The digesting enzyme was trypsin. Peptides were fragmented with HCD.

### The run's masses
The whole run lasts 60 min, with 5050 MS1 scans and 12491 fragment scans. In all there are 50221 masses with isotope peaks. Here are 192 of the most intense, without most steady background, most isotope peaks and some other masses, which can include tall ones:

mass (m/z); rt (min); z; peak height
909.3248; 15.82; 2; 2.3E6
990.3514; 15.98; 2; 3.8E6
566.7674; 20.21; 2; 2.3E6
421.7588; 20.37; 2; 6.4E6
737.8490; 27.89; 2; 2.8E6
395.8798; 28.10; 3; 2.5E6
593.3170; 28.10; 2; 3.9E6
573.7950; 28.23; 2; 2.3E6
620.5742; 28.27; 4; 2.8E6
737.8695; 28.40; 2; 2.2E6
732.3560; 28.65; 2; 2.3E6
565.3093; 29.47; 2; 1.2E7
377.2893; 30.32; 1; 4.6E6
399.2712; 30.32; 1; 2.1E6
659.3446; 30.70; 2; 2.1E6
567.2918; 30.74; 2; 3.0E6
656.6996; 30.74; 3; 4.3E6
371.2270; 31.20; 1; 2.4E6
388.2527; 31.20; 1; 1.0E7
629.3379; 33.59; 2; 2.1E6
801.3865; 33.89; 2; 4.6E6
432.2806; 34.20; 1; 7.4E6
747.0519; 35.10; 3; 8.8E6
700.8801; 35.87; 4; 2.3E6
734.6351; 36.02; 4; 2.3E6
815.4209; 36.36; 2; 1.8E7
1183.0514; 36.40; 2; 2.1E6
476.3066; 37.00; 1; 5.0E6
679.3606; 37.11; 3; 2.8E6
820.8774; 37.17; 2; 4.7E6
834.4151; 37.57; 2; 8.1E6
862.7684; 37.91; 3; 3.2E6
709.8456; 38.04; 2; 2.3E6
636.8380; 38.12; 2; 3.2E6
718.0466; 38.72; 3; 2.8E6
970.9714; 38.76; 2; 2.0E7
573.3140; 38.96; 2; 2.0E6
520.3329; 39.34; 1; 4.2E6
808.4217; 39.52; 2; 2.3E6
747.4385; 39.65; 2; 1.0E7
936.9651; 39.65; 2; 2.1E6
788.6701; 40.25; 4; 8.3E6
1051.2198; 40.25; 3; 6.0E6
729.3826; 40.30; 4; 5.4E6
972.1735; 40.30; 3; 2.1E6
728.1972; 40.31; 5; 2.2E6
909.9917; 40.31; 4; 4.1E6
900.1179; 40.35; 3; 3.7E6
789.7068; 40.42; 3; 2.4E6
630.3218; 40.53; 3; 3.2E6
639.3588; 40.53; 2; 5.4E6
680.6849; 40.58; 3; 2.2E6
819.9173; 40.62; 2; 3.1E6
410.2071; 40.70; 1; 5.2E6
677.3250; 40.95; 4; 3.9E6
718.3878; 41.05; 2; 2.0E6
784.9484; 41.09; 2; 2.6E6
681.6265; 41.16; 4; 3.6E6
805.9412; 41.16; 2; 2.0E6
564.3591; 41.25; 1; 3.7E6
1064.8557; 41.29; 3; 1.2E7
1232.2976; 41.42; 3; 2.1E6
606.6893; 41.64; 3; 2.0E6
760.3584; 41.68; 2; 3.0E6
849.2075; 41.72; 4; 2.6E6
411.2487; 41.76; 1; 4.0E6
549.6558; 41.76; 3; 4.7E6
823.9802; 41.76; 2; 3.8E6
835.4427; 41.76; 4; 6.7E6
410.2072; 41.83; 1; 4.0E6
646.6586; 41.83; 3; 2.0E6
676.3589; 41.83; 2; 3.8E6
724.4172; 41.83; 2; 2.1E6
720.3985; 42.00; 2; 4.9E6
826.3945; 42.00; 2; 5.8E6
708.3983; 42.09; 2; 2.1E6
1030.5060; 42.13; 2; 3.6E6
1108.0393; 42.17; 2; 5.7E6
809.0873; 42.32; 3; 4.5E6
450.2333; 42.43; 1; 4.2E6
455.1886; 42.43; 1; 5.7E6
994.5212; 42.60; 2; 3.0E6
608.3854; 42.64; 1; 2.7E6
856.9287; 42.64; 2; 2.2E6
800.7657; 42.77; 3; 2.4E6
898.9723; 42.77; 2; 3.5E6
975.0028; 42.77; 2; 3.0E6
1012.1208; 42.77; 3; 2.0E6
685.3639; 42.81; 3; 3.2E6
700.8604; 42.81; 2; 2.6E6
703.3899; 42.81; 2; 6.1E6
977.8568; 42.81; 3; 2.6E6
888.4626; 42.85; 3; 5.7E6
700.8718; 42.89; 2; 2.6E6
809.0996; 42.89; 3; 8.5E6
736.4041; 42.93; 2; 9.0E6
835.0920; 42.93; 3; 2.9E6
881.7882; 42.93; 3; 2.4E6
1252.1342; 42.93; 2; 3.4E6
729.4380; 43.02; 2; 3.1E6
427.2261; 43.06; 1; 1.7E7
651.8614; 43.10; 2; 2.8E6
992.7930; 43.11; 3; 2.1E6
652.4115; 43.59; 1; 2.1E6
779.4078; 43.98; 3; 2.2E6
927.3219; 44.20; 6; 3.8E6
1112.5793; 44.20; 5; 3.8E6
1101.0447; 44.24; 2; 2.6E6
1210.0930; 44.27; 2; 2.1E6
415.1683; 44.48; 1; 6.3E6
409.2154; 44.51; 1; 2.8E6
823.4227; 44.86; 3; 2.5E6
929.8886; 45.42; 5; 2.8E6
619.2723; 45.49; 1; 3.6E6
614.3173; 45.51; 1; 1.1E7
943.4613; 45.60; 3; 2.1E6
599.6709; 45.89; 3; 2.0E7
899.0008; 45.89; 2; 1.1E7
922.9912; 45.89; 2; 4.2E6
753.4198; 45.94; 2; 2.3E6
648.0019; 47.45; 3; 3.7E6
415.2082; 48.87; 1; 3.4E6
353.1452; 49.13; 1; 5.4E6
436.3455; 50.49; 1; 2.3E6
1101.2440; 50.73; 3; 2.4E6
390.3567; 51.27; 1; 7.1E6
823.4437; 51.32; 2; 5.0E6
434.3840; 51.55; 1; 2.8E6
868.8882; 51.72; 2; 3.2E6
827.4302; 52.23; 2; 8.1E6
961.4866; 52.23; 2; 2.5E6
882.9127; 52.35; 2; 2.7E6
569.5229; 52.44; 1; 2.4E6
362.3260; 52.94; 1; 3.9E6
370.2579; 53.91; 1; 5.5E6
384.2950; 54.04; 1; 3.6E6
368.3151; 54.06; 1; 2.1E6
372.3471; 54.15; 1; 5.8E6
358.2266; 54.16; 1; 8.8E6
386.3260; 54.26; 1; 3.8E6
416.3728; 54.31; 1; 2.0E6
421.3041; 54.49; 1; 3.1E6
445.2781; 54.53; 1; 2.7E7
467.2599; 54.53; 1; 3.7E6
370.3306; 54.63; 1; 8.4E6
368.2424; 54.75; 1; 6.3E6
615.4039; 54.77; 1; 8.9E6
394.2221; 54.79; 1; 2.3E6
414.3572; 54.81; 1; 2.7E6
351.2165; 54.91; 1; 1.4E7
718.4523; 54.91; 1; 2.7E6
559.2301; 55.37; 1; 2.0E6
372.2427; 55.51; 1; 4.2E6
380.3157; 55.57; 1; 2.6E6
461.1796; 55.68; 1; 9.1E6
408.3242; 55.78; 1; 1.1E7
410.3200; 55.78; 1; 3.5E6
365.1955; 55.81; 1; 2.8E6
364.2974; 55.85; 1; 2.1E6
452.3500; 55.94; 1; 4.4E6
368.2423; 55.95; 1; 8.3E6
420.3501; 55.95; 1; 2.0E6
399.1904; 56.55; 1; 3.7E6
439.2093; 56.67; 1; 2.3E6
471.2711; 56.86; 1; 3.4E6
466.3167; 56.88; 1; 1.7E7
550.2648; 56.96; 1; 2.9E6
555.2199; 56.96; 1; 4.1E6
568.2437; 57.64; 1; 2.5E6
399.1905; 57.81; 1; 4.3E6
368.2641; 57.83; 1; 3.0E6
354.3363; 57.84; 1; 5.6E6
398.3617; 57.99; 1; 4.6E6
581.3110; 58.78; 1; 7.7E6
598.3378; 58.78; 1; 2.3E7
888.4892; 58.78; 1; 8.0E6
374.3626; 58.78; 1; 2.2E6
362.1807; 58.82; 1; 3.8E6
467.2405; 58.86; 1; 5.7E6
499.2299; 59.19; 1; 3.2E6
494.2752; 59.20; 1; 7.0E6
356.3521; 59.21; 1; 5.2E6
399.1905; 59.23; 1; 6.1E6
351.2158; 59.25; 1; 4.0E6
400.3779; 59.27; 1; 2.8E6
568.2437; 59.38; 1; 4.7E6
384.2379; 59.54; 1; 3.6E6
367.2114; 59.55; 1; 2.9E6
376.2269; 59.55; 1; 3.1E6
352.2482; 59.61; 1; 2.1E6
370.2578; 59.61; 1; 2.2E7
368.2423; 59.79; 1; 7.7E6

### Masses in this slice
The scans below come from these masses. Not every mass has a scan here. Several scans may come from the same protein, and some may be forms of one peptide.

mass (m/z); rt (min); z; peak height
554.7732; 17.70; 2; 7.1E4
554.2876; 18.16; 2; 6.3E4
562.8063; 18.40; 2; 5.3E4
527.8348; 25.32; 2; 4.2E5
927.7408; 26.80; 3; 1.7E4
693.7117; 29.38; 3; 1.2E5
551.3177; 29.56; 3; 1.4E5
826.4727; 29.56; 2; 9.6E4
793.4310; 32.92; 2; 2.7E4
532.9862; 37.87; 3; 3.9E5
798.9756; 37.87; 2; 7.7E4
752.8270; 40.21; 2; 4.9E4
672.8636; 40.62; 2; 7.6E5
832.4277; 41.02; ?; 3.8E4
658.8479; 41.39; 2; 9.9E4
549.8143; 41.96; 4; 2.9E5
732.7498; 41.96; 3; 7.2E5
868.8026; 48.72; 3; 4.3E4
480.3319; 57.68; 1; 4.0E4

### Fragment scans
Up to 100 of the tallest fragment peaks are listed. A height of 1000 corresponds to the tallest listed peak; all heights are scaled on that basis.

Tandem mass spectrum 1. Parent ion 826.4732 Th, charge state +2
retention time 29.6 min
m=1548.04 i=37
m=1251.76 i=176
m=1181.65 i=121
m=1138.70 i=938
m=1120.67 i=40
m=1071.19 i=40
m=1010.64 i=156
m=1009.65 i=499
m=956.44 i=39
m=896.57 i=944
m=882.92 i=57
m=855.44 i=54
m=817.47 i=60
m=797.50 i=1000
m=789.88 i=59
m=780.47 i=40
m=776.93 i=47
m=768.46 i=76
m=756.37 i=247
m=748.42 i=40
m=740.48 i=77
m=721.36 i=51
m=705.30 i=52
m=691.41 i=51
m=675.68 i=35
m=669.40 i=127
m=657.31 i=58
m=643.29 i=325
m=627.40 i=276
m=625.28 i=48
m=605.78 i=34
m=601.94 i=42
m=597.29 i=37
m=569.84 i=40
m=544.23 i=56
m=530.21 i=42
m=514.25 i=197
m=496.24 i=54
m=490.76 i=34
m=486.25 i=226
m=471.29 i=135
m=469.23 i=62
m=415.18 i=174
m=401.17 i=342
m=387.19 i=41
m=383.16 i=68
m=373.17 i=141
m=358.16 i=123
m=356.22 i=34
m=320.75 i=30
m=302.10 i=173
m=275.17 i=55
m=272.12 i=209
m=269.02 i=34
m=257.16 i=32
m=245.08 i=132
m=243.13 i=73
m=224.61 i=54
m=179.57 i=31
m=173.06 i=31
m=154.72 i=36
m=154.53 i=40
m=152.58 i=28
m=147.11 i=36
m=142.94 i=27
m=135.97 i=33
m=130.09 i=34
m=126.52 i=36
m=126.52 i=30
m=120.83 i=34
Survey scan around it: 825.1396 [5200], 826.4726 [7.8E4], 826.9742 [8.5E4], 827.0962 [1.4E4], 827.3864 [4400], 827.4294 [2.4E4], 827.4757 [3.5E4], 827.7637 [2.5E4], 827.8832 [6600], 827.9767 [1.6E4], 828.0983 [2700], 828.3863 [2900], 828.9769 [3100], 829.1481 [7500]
Putative peptide: VGDEIEIVGIRPVQK
Reliability: very strong
Peak identities: 130.09 is y1-NH3+; 147.11 is y1+; 173.06 is int GD; 243.13 is int EI; 245.08 is int DE; 257.16 is y2-H2O+; 272.12 is b3+; 275.17 is y2+; 302.10 is int GDE; 356.22 is int IEI; 358.16 is int DEI; 373.17 is a4+; 383.16 is b4-H2O+; 401.17 is b4+; 415.18 is int GDEI; 471.29 is y4+; 486.25 is a5+; 496.24 is b5-H2O+; 514.25 is b5+; 569.84 is y10++; 625.28 is b6-H2O+; 627.40 is y5+; 643.29 is b6+; 740.48 is y6+; 748.42 is y13++; 756.37 is b7+; 776.93 is y14++; 780.47 is y7-NH3+; 797.50 is y7+; 817.47 is parent-H2O++; 855.44 is b8+; 896.57 is y8+; 1009.65 is y9+; 1120.67 is y10-H2O+; 1138.70 is y10+; 1181.65 is b11+; 1251.76 is y11+

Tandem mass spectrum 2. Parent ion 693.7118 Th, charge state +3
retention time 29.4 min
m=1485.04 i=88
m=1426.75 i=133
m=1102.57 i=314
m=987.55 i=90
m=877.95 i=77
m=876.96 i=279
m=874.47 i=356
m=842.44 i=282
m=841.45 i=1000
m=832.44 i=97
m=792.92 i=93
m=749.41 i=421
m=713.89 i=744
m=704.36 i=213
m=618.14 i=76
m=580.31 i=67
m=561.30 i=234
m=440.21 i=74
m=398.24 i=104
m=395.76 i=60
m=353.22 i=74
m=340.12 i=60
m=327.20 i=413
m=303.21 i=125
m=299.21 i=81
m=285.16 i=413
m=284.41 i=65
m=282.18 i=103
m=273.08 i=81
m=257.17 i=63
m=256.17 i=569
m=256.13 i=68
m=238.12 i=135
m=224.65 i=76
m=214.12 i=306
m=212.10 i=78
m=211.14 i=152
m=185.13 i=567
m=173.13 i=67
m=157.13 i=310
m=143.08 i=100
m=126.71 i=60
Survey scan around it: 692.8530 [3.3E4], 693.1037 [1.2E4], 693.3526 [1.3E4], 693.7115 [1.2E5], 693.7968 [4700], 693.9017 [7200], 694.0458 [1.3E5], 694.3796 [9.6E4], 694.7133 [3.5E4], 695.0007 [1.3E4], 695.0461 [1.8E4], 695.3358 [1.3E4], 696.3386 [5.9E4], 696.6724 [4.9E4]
Putative peptide: LAAAAPSAPNIDIGITQGDRK
Reliability: very strong
Peak identities: 143.08 is int AA; 157.13 is a2+; 185.13 is b2+; 212.10 is int PN; 214.12 is int AAA; 238.12 is int APS-H2O; 256.13 is int APS; 256.17 is b3+; 285.16 is int AAAA; 299.21 is a4+; 303.21 is y2+; 327.20 is b4+; 398.24 is b5+; 440.21 is int PNID; 704.36 is y6+; 713.89 is y13++; 749.41 is y14++; 792.92 is y15++; 832.44 is y16-H2O++; 841.45 is y16++; 874.47 is y8+; 876.96 is y17++; 987.55 is y9+; 1102.57 is y10+; 1426.75 is y13+

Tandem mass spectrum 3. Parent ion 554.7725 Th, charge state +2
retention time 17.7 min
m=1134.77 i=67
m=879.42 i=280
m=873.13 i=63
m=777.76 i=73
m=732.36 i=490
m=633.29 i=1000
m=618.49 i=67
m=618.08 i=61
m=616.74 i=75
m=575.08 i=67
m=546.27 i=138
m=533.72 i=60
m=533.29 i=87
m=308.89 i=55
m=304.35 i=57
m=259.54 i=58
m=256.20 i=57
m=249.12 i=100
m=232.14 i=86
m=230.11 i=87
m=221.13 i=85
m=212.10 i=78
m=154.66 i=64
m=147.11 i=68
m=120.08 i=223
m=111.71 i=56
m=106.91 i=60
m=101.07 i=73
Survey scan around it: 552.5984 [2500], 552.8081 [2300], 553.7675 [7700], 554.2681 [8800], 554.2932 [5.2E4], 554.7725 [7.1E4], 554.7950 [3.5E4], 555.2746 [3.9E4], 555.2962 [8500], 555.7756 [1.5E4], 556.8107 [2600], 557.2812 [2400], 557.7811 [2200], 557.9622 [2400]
Putative peptide: GATFVSAQDGR
Reliability: very strong
Peak identities: 101.07 is a2+; 120.08 is immonium F; 212.10 is b3-H2O+; 221.13 is int TF-CO; 230.11 is b3+; 232.14 is y2+; 249.12 is int TF; 546.27 is y5+; 633.29 is y6+; 732.36 is y7+; 879.42 is y8+

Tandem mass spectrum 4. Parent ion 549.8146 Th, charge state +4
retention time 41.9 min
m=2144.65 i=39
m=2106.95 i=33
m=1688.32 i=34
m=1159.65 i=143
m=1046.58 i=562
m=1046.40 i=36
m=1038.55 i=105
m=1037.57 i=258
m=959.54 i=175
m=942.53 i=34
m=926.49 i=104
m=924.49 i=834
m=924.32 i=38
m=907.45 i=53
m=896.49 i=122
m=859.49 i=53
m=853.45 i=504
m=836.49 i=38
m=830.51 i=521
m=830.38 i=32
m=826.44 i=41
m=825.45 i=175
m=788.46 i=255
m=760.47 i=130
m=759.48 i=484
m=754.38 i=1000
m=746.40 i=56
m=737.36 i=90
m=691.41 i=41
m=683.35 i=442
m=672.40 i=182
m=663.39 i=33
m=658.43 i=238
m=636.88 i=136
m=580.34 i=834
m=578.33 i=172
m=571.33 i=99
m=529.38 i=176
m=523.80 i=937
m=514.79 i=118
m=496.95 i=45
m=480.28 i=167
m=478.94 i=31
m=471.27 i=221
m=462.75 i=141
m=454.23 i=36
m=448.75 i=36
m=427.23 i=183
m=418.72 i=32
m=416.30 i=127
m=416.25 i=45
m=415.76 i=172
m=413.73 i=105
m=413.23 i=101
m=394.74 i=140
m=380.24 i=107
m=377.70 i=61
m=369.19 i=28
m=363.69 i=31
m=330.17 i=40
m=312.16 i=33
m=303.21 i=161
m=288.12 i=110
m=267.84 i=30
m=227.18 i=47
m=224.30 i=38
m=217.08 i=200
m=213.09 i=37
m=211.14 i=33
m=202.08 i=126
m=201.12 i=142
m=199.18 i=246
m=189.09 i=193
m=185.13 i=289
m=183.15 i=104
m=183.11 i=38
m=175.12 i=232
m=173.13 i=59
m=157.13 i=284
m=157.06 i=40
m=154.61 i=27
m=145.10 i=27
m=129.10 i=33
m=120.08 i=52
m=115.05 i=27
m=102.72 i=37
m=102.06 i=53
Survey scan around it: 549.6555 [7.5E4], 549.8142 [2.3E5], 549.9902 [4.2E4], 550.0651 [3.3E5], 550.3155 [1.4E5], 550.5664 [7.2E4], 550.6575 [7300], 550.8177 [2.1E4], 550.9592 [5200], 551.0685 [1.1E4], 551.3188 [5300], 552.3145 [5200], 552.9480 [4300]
Putative peptide: SNLRPDAVAILSEATEILKR
Reliability: very strong
Peak identities: 102.06 is immonium E; 157.13 is int AI-CO; 173.13 is int LS-CO; 175.12 is y1+; 183.11 is int LS-H2O; 185.13 is int AI; 189.09 is int SE-CO; 199.18 is int IL-CO; 201.12 is int LS; 202.08 is b2+; 213.09 is int PD; 217.08 is int SE; 227.18 is int IL; 288.12 is int SEA; 303.21 is y2+; 312.16 is int LSE-H2O; 330.17 is int LSE; 369.19 is int RPD; 377.70 is b7++; 380.24 is y6++; 415.76 is y7++; 416.30 is y3+; 418.72 is b8-NH3++; 427.23 is b8++; 462.75 is b9++; 471.27 is y17++++; 480.28 is y8++; 514.79 is y9-H2O++; 523.80 is y9++; 529.38 is y4+; 571.33 is y10-H2O++; 580.34 is y10++; 636.88 is y11++; 658.43 is y5+; 663.39 is y12-H2O++; 672.40 is y12++; 683.35 is b6+; 737.36 is b7-NH3+; 754.38 is b7+; 759.48 is y6+; 830.51 is y7+; 853.45 is b8+; 896.49 is a9+; 924.49 is b9+; 942.53 is y8-NH3+; 1037.57 is b10+; 1046.58 is y9+
Probably mixed in: LKVEEFLPIFGQVK [z=3] - 578.33 is y5+; 746.40 is b6+; 788.46 is y7+; 859.49 is b7+

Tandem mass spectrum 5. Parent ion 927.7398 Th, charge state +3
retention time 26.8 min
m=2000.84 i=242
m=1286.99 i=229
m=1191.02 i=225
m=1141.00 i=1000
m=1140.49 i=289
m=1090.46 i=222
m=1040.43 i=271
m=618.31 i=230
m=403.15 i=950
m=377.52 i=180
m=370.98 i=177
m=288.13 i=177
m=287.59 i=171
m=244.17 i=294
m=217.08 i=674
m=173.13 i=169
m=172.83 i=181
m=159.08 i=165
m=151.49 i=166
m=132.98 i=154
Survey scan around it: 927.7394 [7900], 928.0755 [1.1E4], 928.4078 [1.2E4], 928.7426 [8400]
Putative peptide: TDADVTVDYAGTHGNC[Carbamidomethyl]DVTNC[Carbamidomethyl]IGTPK
Reliability: weak
Peak identities: 159.08 is int GT; 217.08 is b2+; 244.17 is y2+; 403.15 is b4+; 1090.46 is b11-H2O+

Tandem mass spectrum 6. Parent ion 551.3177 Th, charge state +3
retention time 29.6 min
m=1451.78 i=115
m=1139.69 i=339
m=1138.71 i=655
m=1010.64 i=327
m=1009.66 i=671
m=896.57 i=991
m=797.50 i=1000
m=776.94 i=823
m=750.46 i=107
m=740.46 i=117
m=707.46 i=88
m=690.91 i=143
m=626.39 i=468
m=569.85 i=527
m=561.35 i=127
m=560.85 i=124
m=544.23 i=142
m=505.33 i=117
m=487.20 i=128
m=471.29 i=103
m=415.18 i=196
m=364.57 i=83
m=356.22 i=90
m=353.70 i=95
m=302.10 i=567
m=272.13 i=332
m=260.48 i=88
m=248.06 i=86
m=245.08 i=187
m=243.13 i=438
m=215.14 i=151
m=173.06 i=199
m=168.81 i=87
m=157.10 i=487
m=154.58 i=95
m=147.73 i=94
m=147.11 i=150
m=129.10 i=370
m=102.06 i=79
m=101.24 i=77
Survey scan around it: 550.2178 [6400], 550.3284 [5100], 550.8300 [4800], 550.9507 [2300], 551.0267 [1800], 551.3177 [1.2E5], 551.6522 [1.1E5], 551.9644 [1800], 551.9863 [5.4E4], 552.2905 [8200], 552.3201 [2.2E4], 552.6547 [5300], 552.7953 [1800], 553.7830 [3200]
Same neutral mass as scan 1, in a different charge state and at about the same time. Shared peaks include that scan's y1+, y4+, y7+, y8+, y9+, y10+, y10++ and y14++.
Putative peptide: VGDEIEIVGIRPVQK
Reliability: very strong
Peak identities: 102.06 is immonium E; 129.10 is a2+; 147.11 is y1+; 157.10 is b2+; 173.06 is int GD; 215.14 is int EI-CO; 243.13 is int EI; 245.08 is int DE; 272.13 is b3+; 302.10 is int GDE; 356.22 is int IEI; 415.18 is int GDEI; 471.29 is y4+; 487.20 is int DEIE; 505.33 is y9++; 560.85 is y10-H2O++; 561.35 is y10-NH3++; 569.85 is y10++; 626.39 is y11++; 690.91 is y12++; 776.94 is y14++; 797.50 is y7+; 896.57 is y8+; 1009.66 is y9+; 1138.71 is y10+

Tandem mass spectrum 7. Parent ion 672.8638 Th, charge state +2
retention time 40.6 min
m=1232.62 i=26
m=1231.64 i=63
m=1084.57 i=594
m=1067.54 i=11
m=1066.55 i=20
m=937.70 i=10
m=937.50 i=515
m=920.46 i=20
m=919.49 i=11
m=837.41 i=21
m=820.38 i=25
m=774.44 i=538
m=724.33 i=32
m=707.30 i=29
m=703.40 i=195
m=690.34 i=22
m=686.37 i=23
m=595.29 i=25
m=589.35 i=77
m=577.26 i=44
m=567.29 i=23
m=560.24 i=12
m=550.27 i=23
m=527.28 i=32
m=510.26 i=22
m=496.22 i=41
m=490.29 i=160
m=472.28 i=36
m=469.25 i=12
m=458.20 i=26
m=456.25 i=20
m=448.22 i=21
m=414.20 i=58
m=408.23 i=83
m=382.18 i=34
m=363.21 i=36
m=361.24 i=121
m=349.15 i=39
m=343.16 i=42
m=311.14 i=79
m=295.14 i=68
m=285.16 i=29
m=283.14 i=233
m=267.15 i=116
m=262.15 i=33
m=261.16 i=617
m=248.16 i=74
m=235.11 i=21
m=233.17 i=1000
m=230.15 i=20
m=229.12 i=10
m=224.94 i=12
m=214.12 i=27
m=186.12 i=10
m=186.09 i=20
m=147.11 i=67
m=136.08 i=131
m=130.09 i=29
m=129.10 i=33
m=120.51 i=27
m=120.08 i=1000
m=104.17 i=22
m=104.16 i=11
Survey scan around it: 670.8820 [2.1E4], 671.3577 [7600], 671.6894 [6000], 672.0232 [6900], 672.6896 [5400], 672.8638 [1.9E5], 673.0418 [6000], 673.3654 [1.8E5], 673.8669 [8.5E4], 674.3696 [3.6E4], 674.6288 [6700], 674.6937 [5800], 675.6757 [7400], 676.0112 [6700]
Putative peptide: LFFYANVELTK
Reliability: very strong
Peak identities: 120.08 is immonium F; 129.10 is y1-H2O+; 130.09 is y1-NH3+; 136.08 is immonium Y; 147.11 is y1+; 186.09 is int AN; 186.12 is int NV-CO; 214.12 is int NV; 229.12 is int VE; 230.15 is y2-H2O+; 233.17 is a2+; 235.11 is int YA; 248.16 is y2+; 261.16 is b2+; 267.15 is int FF-CO; 283.14 is int FY-CO; 285.16 is int ANV; 295.14 is int FF; 311.14 is int FY; 343.16 is int NVE; 349.15 is int YAN; 361.24 is y3+; 382.18 is int FYA; 408.23 is b3+; 414.20 is int ANVE; 448.22 is int YANV; 456.25 is int NVEL; 458.20 is int FFY; 469.25 is y8++; 472.28 is y4-H2O+; 490.29 is y4+; 496.22 is int FYAN; 589.35 is y5+; 686.37 is y6-NH3+; 703.40 is y6+; 774.44 is y7+; 919.49 is y8-H2O+; 937.50 is y8+; 1066.55 is y9-H2O+; 1067.54 is y9-NH3+; 1084.57 is y9+; 1231.64 is y10+

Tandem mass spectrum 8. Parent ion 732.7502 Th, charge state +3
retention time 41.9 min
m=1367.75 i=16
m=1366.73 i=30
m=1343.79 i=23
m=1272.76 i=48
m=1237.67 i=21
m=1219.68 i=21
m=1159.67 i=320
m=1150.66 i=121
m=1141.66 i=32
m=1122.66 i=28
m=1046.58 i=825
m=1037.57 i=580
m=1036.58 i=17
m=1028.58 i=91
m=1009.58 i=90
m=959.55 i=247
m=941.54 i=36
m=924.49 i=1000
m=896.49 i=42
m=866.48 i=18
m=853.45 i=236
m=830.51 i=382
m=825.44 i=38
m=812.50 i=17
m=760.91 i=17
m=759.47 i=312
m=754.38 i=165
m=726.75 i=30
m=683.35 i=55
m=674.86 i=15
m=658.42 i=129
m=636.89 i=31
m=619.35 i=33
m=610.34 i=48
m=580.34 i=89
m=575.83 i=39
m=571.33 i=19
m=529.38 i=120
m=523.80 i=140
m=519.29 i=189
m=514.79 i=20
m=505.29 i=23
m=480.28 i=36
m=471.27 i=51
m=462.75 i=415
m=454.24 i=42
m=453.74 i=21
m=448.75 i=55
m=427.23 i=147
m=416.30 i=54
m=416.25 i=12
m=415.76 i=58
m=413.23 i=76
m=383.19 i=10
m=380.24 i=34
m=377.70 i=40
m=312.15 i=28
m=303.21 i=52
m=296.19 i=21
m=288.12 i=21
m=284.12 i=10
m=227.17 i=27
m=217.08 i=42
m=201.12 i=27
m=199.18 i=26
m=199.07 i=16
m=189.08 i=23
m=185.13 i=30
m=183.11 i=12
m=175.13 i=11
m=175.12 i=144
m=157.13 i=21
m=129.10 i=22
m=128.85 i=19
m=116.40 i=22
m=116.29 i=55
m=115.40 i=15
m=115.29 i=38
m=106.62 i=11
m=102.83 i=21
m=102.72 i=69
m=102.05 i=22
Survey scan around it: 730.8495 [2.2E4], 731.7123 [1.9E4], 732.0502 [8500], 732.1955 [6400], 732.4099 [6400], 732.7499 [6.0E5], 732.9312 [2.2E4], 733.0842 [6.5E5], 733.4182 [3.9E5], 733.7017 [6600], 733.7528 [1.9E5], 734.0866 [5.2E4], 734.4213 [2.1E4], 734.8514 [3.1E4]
The same neutral mass as scan 4, in a different charge state and at about the same time. Recurring here: scan 4's y6++, y7+, y7++, y8++, y9+, y9++, y10++ and y11++.
Putative peptide: SNLRPDAVAILSEATEILKR
Reliability: very strong
Peak identities: 175.12 is y1+; 185.13 is int AI; 217.08 is int SE; 284.12 is int PDA; 288.12 is int SEA; 303.21 is y2+; 377.70 is b7++; 380.24 is y6++; 383.19 is int PDAV; 415.76 is y7++; 427.23 is b8++; 453.74 is b9-H2O++; 462.75 is b9++; 471.27 is b4+; 480.28 is y8++; 514.79 is y9-H2O++; 519.29 is b10++; 523.80 is y9++; 529.38 is y4+; 571.33 is y10-H2O++; 575.83 is b11++; 580.34 is y10++; 610.34 is b12-H2O++; 619.35 is b12++; 636.89 is y11++; 658.42 is y5+; 674.86 is b13-H2O++; 683.35 is b6+; 726.75 is parent-H2O+++; 754.38 is b7+; 759.47 is y6+; 760.91 is b15-H2O++; 812.50 is y7-H2O+; 830.51 is y7+; 853.45 is b8+; 896.49 is a9+; 924.49 is b9+; 941.54 is y17++; 959.55 is y8+; 1009.58 is a10+; 1028.58 is y9-H2O+; 1037.57 is b10+; 1046.58 is y9+; 1122.66 is a11+; 1141.66 is y10-H2O+; 1150.66 is b11+; 1159.67 is y10+; 1219.68 is b12-H2O+; 1272.76 is y11+; 1343.79 is y12+; 1366.73 is b13+

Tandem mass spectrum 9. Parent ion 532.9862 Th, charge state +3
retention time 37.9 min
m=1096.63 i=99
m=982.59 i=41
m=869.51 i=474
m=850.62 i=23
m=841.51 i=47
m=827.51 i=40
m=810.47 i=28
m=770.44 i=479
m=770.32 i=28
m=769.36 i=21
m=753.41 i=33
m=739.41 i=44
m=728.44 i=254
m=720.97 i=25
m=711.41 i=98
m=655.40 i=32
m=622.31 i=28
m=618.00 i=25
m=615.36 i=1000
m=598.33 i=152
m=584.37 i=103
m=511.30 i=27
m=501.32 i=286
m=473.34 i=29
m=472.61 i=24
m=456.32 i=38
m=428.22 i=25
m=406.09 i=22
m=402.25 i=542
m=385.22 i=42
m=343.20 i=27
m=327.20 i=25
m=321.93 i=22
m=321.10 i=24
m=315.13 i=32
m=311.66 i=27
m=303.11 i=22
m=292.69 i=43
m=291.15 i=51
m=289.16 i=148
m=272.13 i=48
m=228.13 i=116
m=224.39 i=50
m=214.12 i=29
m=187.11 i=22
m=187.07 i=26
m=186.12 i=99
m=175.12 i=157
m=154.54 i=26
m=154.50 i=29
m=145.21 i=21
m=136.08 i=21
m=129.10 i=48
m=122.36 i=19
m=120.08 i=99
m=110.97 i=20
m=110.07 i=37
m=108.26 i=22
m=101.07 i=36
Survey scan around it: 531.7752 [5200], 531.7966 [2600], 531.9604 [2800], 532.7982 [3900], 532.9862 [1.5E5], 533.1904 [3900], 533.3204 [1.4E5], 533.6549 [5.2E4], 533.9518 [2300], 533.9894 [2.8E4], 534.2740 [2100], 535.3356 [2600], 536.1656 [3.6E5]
Putative peptide: KLTLQADVLNVLNR
Reliability: very strong
Peak identities: 101.07 is immonium Q; 175.12 is y1+; 186.12 is int NV-CO; 187.07 is int AD; 214.12 is int NV; 228.13 is int LN; 272.13 is y2-NH3+; 289.16 is y2+; 292.69 is b5++; 315.13 is int QAD; 327.20 is int VLN; 343.20 is int TLQ; 385.22 is y3-NH3+; 402.25 is y3+; 428.22 is int LQAD; 456.32 is b4+; 501.32 is y4+; 584.37 is b5+; 598.33 is y5-NH3+; 615.36 is y5+; 711.41 is y6-NH3+; 728.44 is y6+; 753.41 is b7-NH3+; 770.44 is b7+; 827.51 is y7+; 841.51 is a8+; 869.51 is b8+; 982.59 is b9+; 1096.63 is b10+

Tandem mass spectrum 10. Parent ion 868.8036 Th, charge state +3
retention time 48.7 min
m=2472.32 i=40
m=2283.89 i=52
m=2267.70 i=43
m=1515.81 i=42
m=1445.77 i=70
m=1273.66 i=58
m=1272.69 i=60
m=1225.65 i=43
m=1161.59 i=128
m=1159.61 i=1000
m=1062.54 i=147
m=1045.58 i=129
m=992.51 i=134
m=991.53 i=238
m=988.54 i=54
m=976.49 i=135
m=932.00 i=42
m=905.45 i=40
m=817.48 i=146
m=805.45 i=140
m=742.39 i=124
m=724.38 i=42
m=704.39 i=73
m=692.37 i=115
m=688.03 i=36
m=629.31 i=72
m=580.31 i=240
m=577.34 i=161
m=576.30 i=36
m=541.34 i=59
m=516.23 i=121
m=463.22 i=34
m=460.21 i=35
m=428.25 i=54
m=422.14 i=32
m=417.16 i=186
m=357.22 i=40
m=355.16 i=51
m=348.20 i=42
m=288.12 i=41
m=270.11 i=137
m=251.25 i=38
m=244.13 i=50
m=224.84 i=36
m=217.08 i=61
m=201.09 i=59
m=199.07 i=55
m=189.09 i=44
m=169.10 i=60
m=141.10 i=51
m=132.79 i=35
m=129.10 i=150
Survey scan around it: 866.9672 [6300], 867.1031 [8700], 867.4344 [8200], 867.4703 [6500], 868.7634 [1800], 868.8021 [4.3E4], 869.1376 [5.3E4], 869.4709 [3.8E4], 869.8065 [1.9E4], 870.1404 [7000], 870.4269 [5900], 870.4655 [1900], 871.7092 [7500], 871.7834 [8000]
Putative peptide: DTAEVLLYALDKLPAGEIDFAALR
Reliability: very strong
Peak identities: 141.10 is int PA-CO; 169.10 is int PA; 189.09 is a2+; 199.07 is b2-H2O+; 201.09 is int AE; 217.08 is b2+; 244.13 is int DK; 270.11 is b3-H2O+; 288.12 is b3+; 355.16 is int PAGE; 357.22 is int LDK; 417.16 is b4+; 428.25 is int ALDK; 463.22 is int YALD; 516.23 is b5+; 577.34 is y5+; 580.31 is y11++; 629.31 is b6+; 692.37 is y6+; 724.38 is b7-H2O+; 742.39 is b7+; 805.45 is y7+; 905.45 is b8+; 932.00 is y17++; 976.49 is b9+; 988.54 is y18++; 991.53 is y9+; 1062.54 is y10+; 1159.61 is y11+; 1272.69 is y12+; 1445.77 is b13+; 1515.81 is y14+; 2472.32 is y23-NH3+

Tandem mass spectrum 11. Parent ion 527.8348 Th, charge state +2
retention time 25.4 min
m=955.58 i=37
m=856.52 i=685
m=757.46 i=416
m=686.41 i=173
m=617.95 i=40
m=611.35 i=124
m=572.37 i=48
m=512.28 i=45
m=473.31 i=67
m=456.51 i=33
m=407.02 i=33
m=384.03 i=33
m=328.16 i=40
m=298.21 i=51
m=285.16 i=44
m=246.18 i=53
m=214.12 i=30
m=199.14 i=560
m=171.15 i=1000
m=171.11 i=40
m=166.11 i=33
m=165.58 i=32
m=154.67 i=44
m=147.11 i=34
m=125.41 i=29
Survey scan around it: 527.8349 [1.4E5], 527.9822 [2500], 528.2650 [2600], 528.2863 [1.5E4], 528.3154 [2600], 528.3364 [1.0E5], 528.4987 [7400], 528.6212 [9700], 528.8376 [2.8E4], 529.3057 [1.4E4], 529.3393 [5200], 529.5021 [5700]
Putative peptide: VVVANVNIVK
Reliability: very strong
Peak identities: 147.11 is y1+; 171.11 is int VA; 171.15 is a2+; 199.14 is b2+; 214.12 is int NV; 246.18 is y2+; 285.16 is int VAN; 298.21 is b3+; 328.16 is int NVN; 473.31 is y4+; 572.37 is y5+; 686.41 is y6+; 757.46 is y7+; 856.52 is y8+; 955.58 is y9+

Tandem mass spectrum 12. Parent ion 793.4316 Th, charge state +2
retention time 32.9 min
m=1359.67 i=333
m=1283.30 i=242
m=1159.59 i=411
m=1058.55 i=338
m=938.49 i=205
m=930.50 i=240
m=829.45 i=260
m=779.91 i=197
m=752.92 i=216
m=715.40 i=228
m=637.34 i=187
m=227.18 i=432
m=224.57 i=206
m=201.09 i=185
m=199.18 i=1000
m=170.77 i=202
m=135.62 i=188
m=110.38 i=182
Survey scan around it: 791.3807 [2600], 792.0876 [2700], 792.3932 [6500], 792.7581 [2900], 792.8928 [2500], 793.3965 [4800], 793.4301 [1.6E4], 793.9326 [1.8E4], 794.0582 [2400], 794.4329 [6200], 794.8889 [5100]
Putative peptide: LIAETGATNLQDALR
Reliability: strong
Peak identities: 199.18 is a2+; 201.09 is int AE; 227.18 is b2+; 715.40 is y6+; 829.45 is y7+; 930.50 is y8+; 1058.55 is y10+; 1159.59 is y11+; 1359.67 is y13+

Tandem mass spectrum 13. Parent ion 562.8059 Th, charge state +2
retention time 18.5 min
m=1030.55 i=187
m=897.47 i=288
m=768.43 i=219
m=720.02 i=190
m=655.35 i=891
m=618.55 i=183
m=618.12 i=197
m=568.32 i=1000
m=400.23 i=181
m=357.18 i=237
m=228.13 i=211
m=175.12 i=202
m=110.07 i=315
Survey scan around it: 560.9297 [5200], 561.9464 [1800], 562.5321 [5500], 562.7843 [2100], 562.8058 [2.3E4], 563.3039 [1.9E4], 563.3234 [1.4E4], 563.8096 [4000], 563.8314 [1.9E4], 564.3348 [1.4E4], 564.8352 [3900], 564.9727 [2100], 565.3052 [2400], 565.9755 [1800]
Putative peptide: LNELSPAPGAR
Reliability: very strong
Peak identities: 175.12 is y1+; 228.13 is b2+; 357.18 is b3+; 400.23 is y4+; 568.32 is y6+; 655.35 is y7+; 768.43 is y8+; 897.47 is y9+

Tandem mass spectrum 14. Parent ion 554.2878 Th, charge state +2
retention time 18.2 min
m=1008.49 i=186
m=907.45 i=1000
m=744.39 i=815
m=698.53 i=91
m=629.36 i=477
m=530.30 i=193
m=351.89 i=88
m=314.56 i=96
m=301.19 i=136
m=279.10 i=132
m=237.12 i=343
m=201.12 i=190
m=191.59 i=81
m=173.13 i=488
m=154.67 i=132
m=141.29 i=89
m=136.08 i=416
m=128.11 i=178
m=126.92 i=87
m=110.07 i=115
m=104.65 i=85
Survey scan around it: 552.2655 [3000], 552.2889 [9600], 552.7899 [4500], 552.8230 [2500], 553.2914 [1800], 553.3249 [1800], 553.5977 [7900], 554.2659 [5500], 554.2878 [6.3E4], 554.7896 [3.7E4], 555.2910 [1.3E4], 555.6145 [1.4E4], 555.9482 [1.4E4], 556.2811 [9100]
Putative peptide: VTYDVTQGPK
Reliability: very strong
Peak identities: 136.08 is immonium Y; 173.13 is a2+; 201.12 is b2+; 279.10 is int YD; 301.19 is y3+; 530.30 is y5+; 629.36 is y6+; 744.39 is y7+; 907.45 is y8+; 1008.49 is y9+

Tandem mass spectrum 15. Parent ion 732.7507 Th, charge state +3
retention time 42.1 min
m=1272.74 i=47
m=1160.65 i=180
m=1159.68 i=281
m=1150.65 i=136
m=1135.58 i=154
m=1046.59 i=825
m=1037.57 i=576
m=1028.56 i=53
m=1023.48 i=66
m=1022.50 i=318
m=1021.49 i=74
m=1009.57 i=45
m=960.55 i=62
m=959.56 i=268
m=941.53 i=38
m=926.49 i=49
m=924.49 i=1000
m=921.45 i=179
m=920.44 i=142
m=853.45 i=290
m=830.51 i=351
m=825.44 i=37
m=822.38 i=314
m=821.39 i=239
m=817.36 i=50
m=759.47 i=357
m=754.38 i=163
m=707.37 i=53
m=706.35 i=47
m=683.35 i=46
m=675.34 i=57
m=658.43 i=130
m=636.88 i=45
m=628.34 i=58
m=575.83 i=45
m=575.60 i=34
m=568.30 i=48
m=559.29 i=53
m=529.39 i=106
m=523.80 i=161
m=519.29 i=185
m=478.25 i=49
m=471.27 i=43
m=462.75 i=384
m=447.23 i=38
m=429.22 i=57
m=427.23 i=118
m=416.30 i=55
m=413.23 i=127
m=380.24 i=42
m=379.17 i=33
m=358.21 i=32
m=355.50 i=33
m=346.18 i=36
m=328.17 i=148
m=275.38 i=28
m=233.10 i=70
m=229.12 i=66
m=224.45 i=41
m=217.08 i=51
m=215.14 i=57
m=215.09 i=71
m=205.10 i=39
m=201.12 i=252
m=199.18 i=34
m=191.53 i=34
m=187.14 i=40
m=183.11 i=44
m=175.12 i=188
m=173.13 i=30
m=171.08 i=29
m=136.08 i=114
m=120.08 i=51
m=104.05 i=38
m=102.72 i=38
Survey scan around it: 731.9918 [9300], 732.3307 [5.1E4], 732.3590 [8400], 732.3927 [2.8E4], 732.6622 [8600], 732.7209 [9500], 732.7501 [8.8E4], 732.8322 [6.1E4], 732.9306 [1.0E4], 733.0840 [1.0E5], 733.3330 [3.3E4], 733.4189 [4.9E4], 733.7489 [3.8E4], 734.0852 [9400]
The same neutral mass as scan 4, in a different charge state and at about the same time. Recurring here: scan 4's y4+, y5+, y6+, y6++, y7+, y9+, y9++ and y11++.
Putative peptide: SNLRPDAVAILSEATEILKR
Reliability: very strong
Peak identities: 173.13 is int LS-CO; 175.12 is y1+; 183.11 is int LS-H2O; 201.12 is int LS; 217.08 is int SE; 380.24 is y6++; 416.30 is y3+; 427.23 is b8++; 462.75 is b9++; 471.27 is b4+; 519.29 is b10++; 523.80 is y9++; 529.39 is y4+; 575.83 is b11++; 636.88 is y11++; 658.43 is y5+; 683.35 is b6+; 754.38 is b7+; 759.47 is y6+; 825.44 is b16-H2O++; 830.51 is y7+; 853.45 is b8+; 924.49 is b9+; 941.53 is y17++; 959.56 is y8+; 1028.56 is y9-H2O+; 1037.57 is b10+; 1046.59 is y9+; 1150.65 is b11+; 1159.68 is y10+; 1272.74 is y11+

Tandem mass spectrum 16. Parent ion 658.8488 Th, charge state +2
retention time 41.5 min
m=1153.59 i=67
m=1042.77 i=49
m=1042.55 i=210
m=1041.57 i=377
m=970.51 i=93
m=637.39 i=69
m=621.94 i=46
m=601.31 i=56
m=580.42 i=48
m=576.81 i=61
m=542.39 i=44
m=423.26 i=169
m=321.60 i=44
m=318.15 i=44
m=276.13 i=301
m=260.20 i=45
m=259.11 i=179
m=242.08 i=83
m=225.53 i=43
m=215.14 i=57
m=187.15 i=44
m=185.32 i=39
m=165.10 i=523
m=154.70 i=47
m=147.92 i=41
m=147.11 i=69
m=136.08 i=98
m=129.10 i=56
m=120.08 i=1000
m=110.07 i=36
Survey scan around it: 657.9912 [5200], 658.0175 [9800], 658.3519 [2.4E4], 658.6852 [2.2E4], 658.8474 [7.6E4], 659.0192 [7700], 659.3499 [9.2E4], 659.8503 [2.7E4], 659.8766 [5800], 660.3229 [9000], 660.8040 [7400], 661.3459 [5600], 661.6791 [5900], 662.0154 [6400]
Putative peptide: FQADAFTLYLK
Reliability: strong
Peak identities: 120.08 is immonium F; 129.10 is y1-H2O+; 136.08 is immonium Y; 147.11 is y1+; 187.15 is int TL-CO; 215.14 is int TL; 259.11 is b2-NH3+; 260.20 is y2+; 276.13 is b2+; 423.26 is y3+; 637.39 is y5+; 970.51 is y8+; 1041.57 is y9+

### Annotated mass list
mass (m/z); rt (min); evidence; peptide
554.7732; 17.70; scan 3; GATFVSAQDGR
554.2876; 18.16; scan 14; VTYDVTQGPK
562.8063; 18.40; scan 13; LNELSPAPGAR
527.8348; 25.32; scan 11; VVVANVNIVK
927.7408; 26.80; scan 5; TDADVTVDYAGTHGNC[Carbamidomethyl]DVTNC[Carbamidomethyl]IGTPK (uncertain)
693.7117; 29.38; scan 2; LAAAAPSAPNIDIGITQGDRK
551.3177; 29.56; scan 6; VGDEIEIVGIRPVQK
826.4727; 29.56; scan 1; VGDEIEIVGIRPVQK
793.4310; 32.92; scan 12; LIAETGATNLQDALR
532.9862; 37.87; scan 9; KLTLQADVLNVLNR
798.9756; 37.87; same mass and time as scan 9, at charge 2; KLTLQADVLNVLNR
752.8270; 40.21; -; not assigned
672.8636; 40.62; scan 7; LFFYANVELTK
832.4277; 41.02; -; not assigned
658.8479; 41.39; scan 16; FQADAFTLYLK
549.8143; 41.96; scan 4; SNLRPDAVAILSEATEILKR
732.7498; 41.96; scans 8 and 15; SNLRPDAVAILSEATEILKR
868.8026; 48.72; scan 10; DTAEVLLYALDKLPAGEIDFAALR
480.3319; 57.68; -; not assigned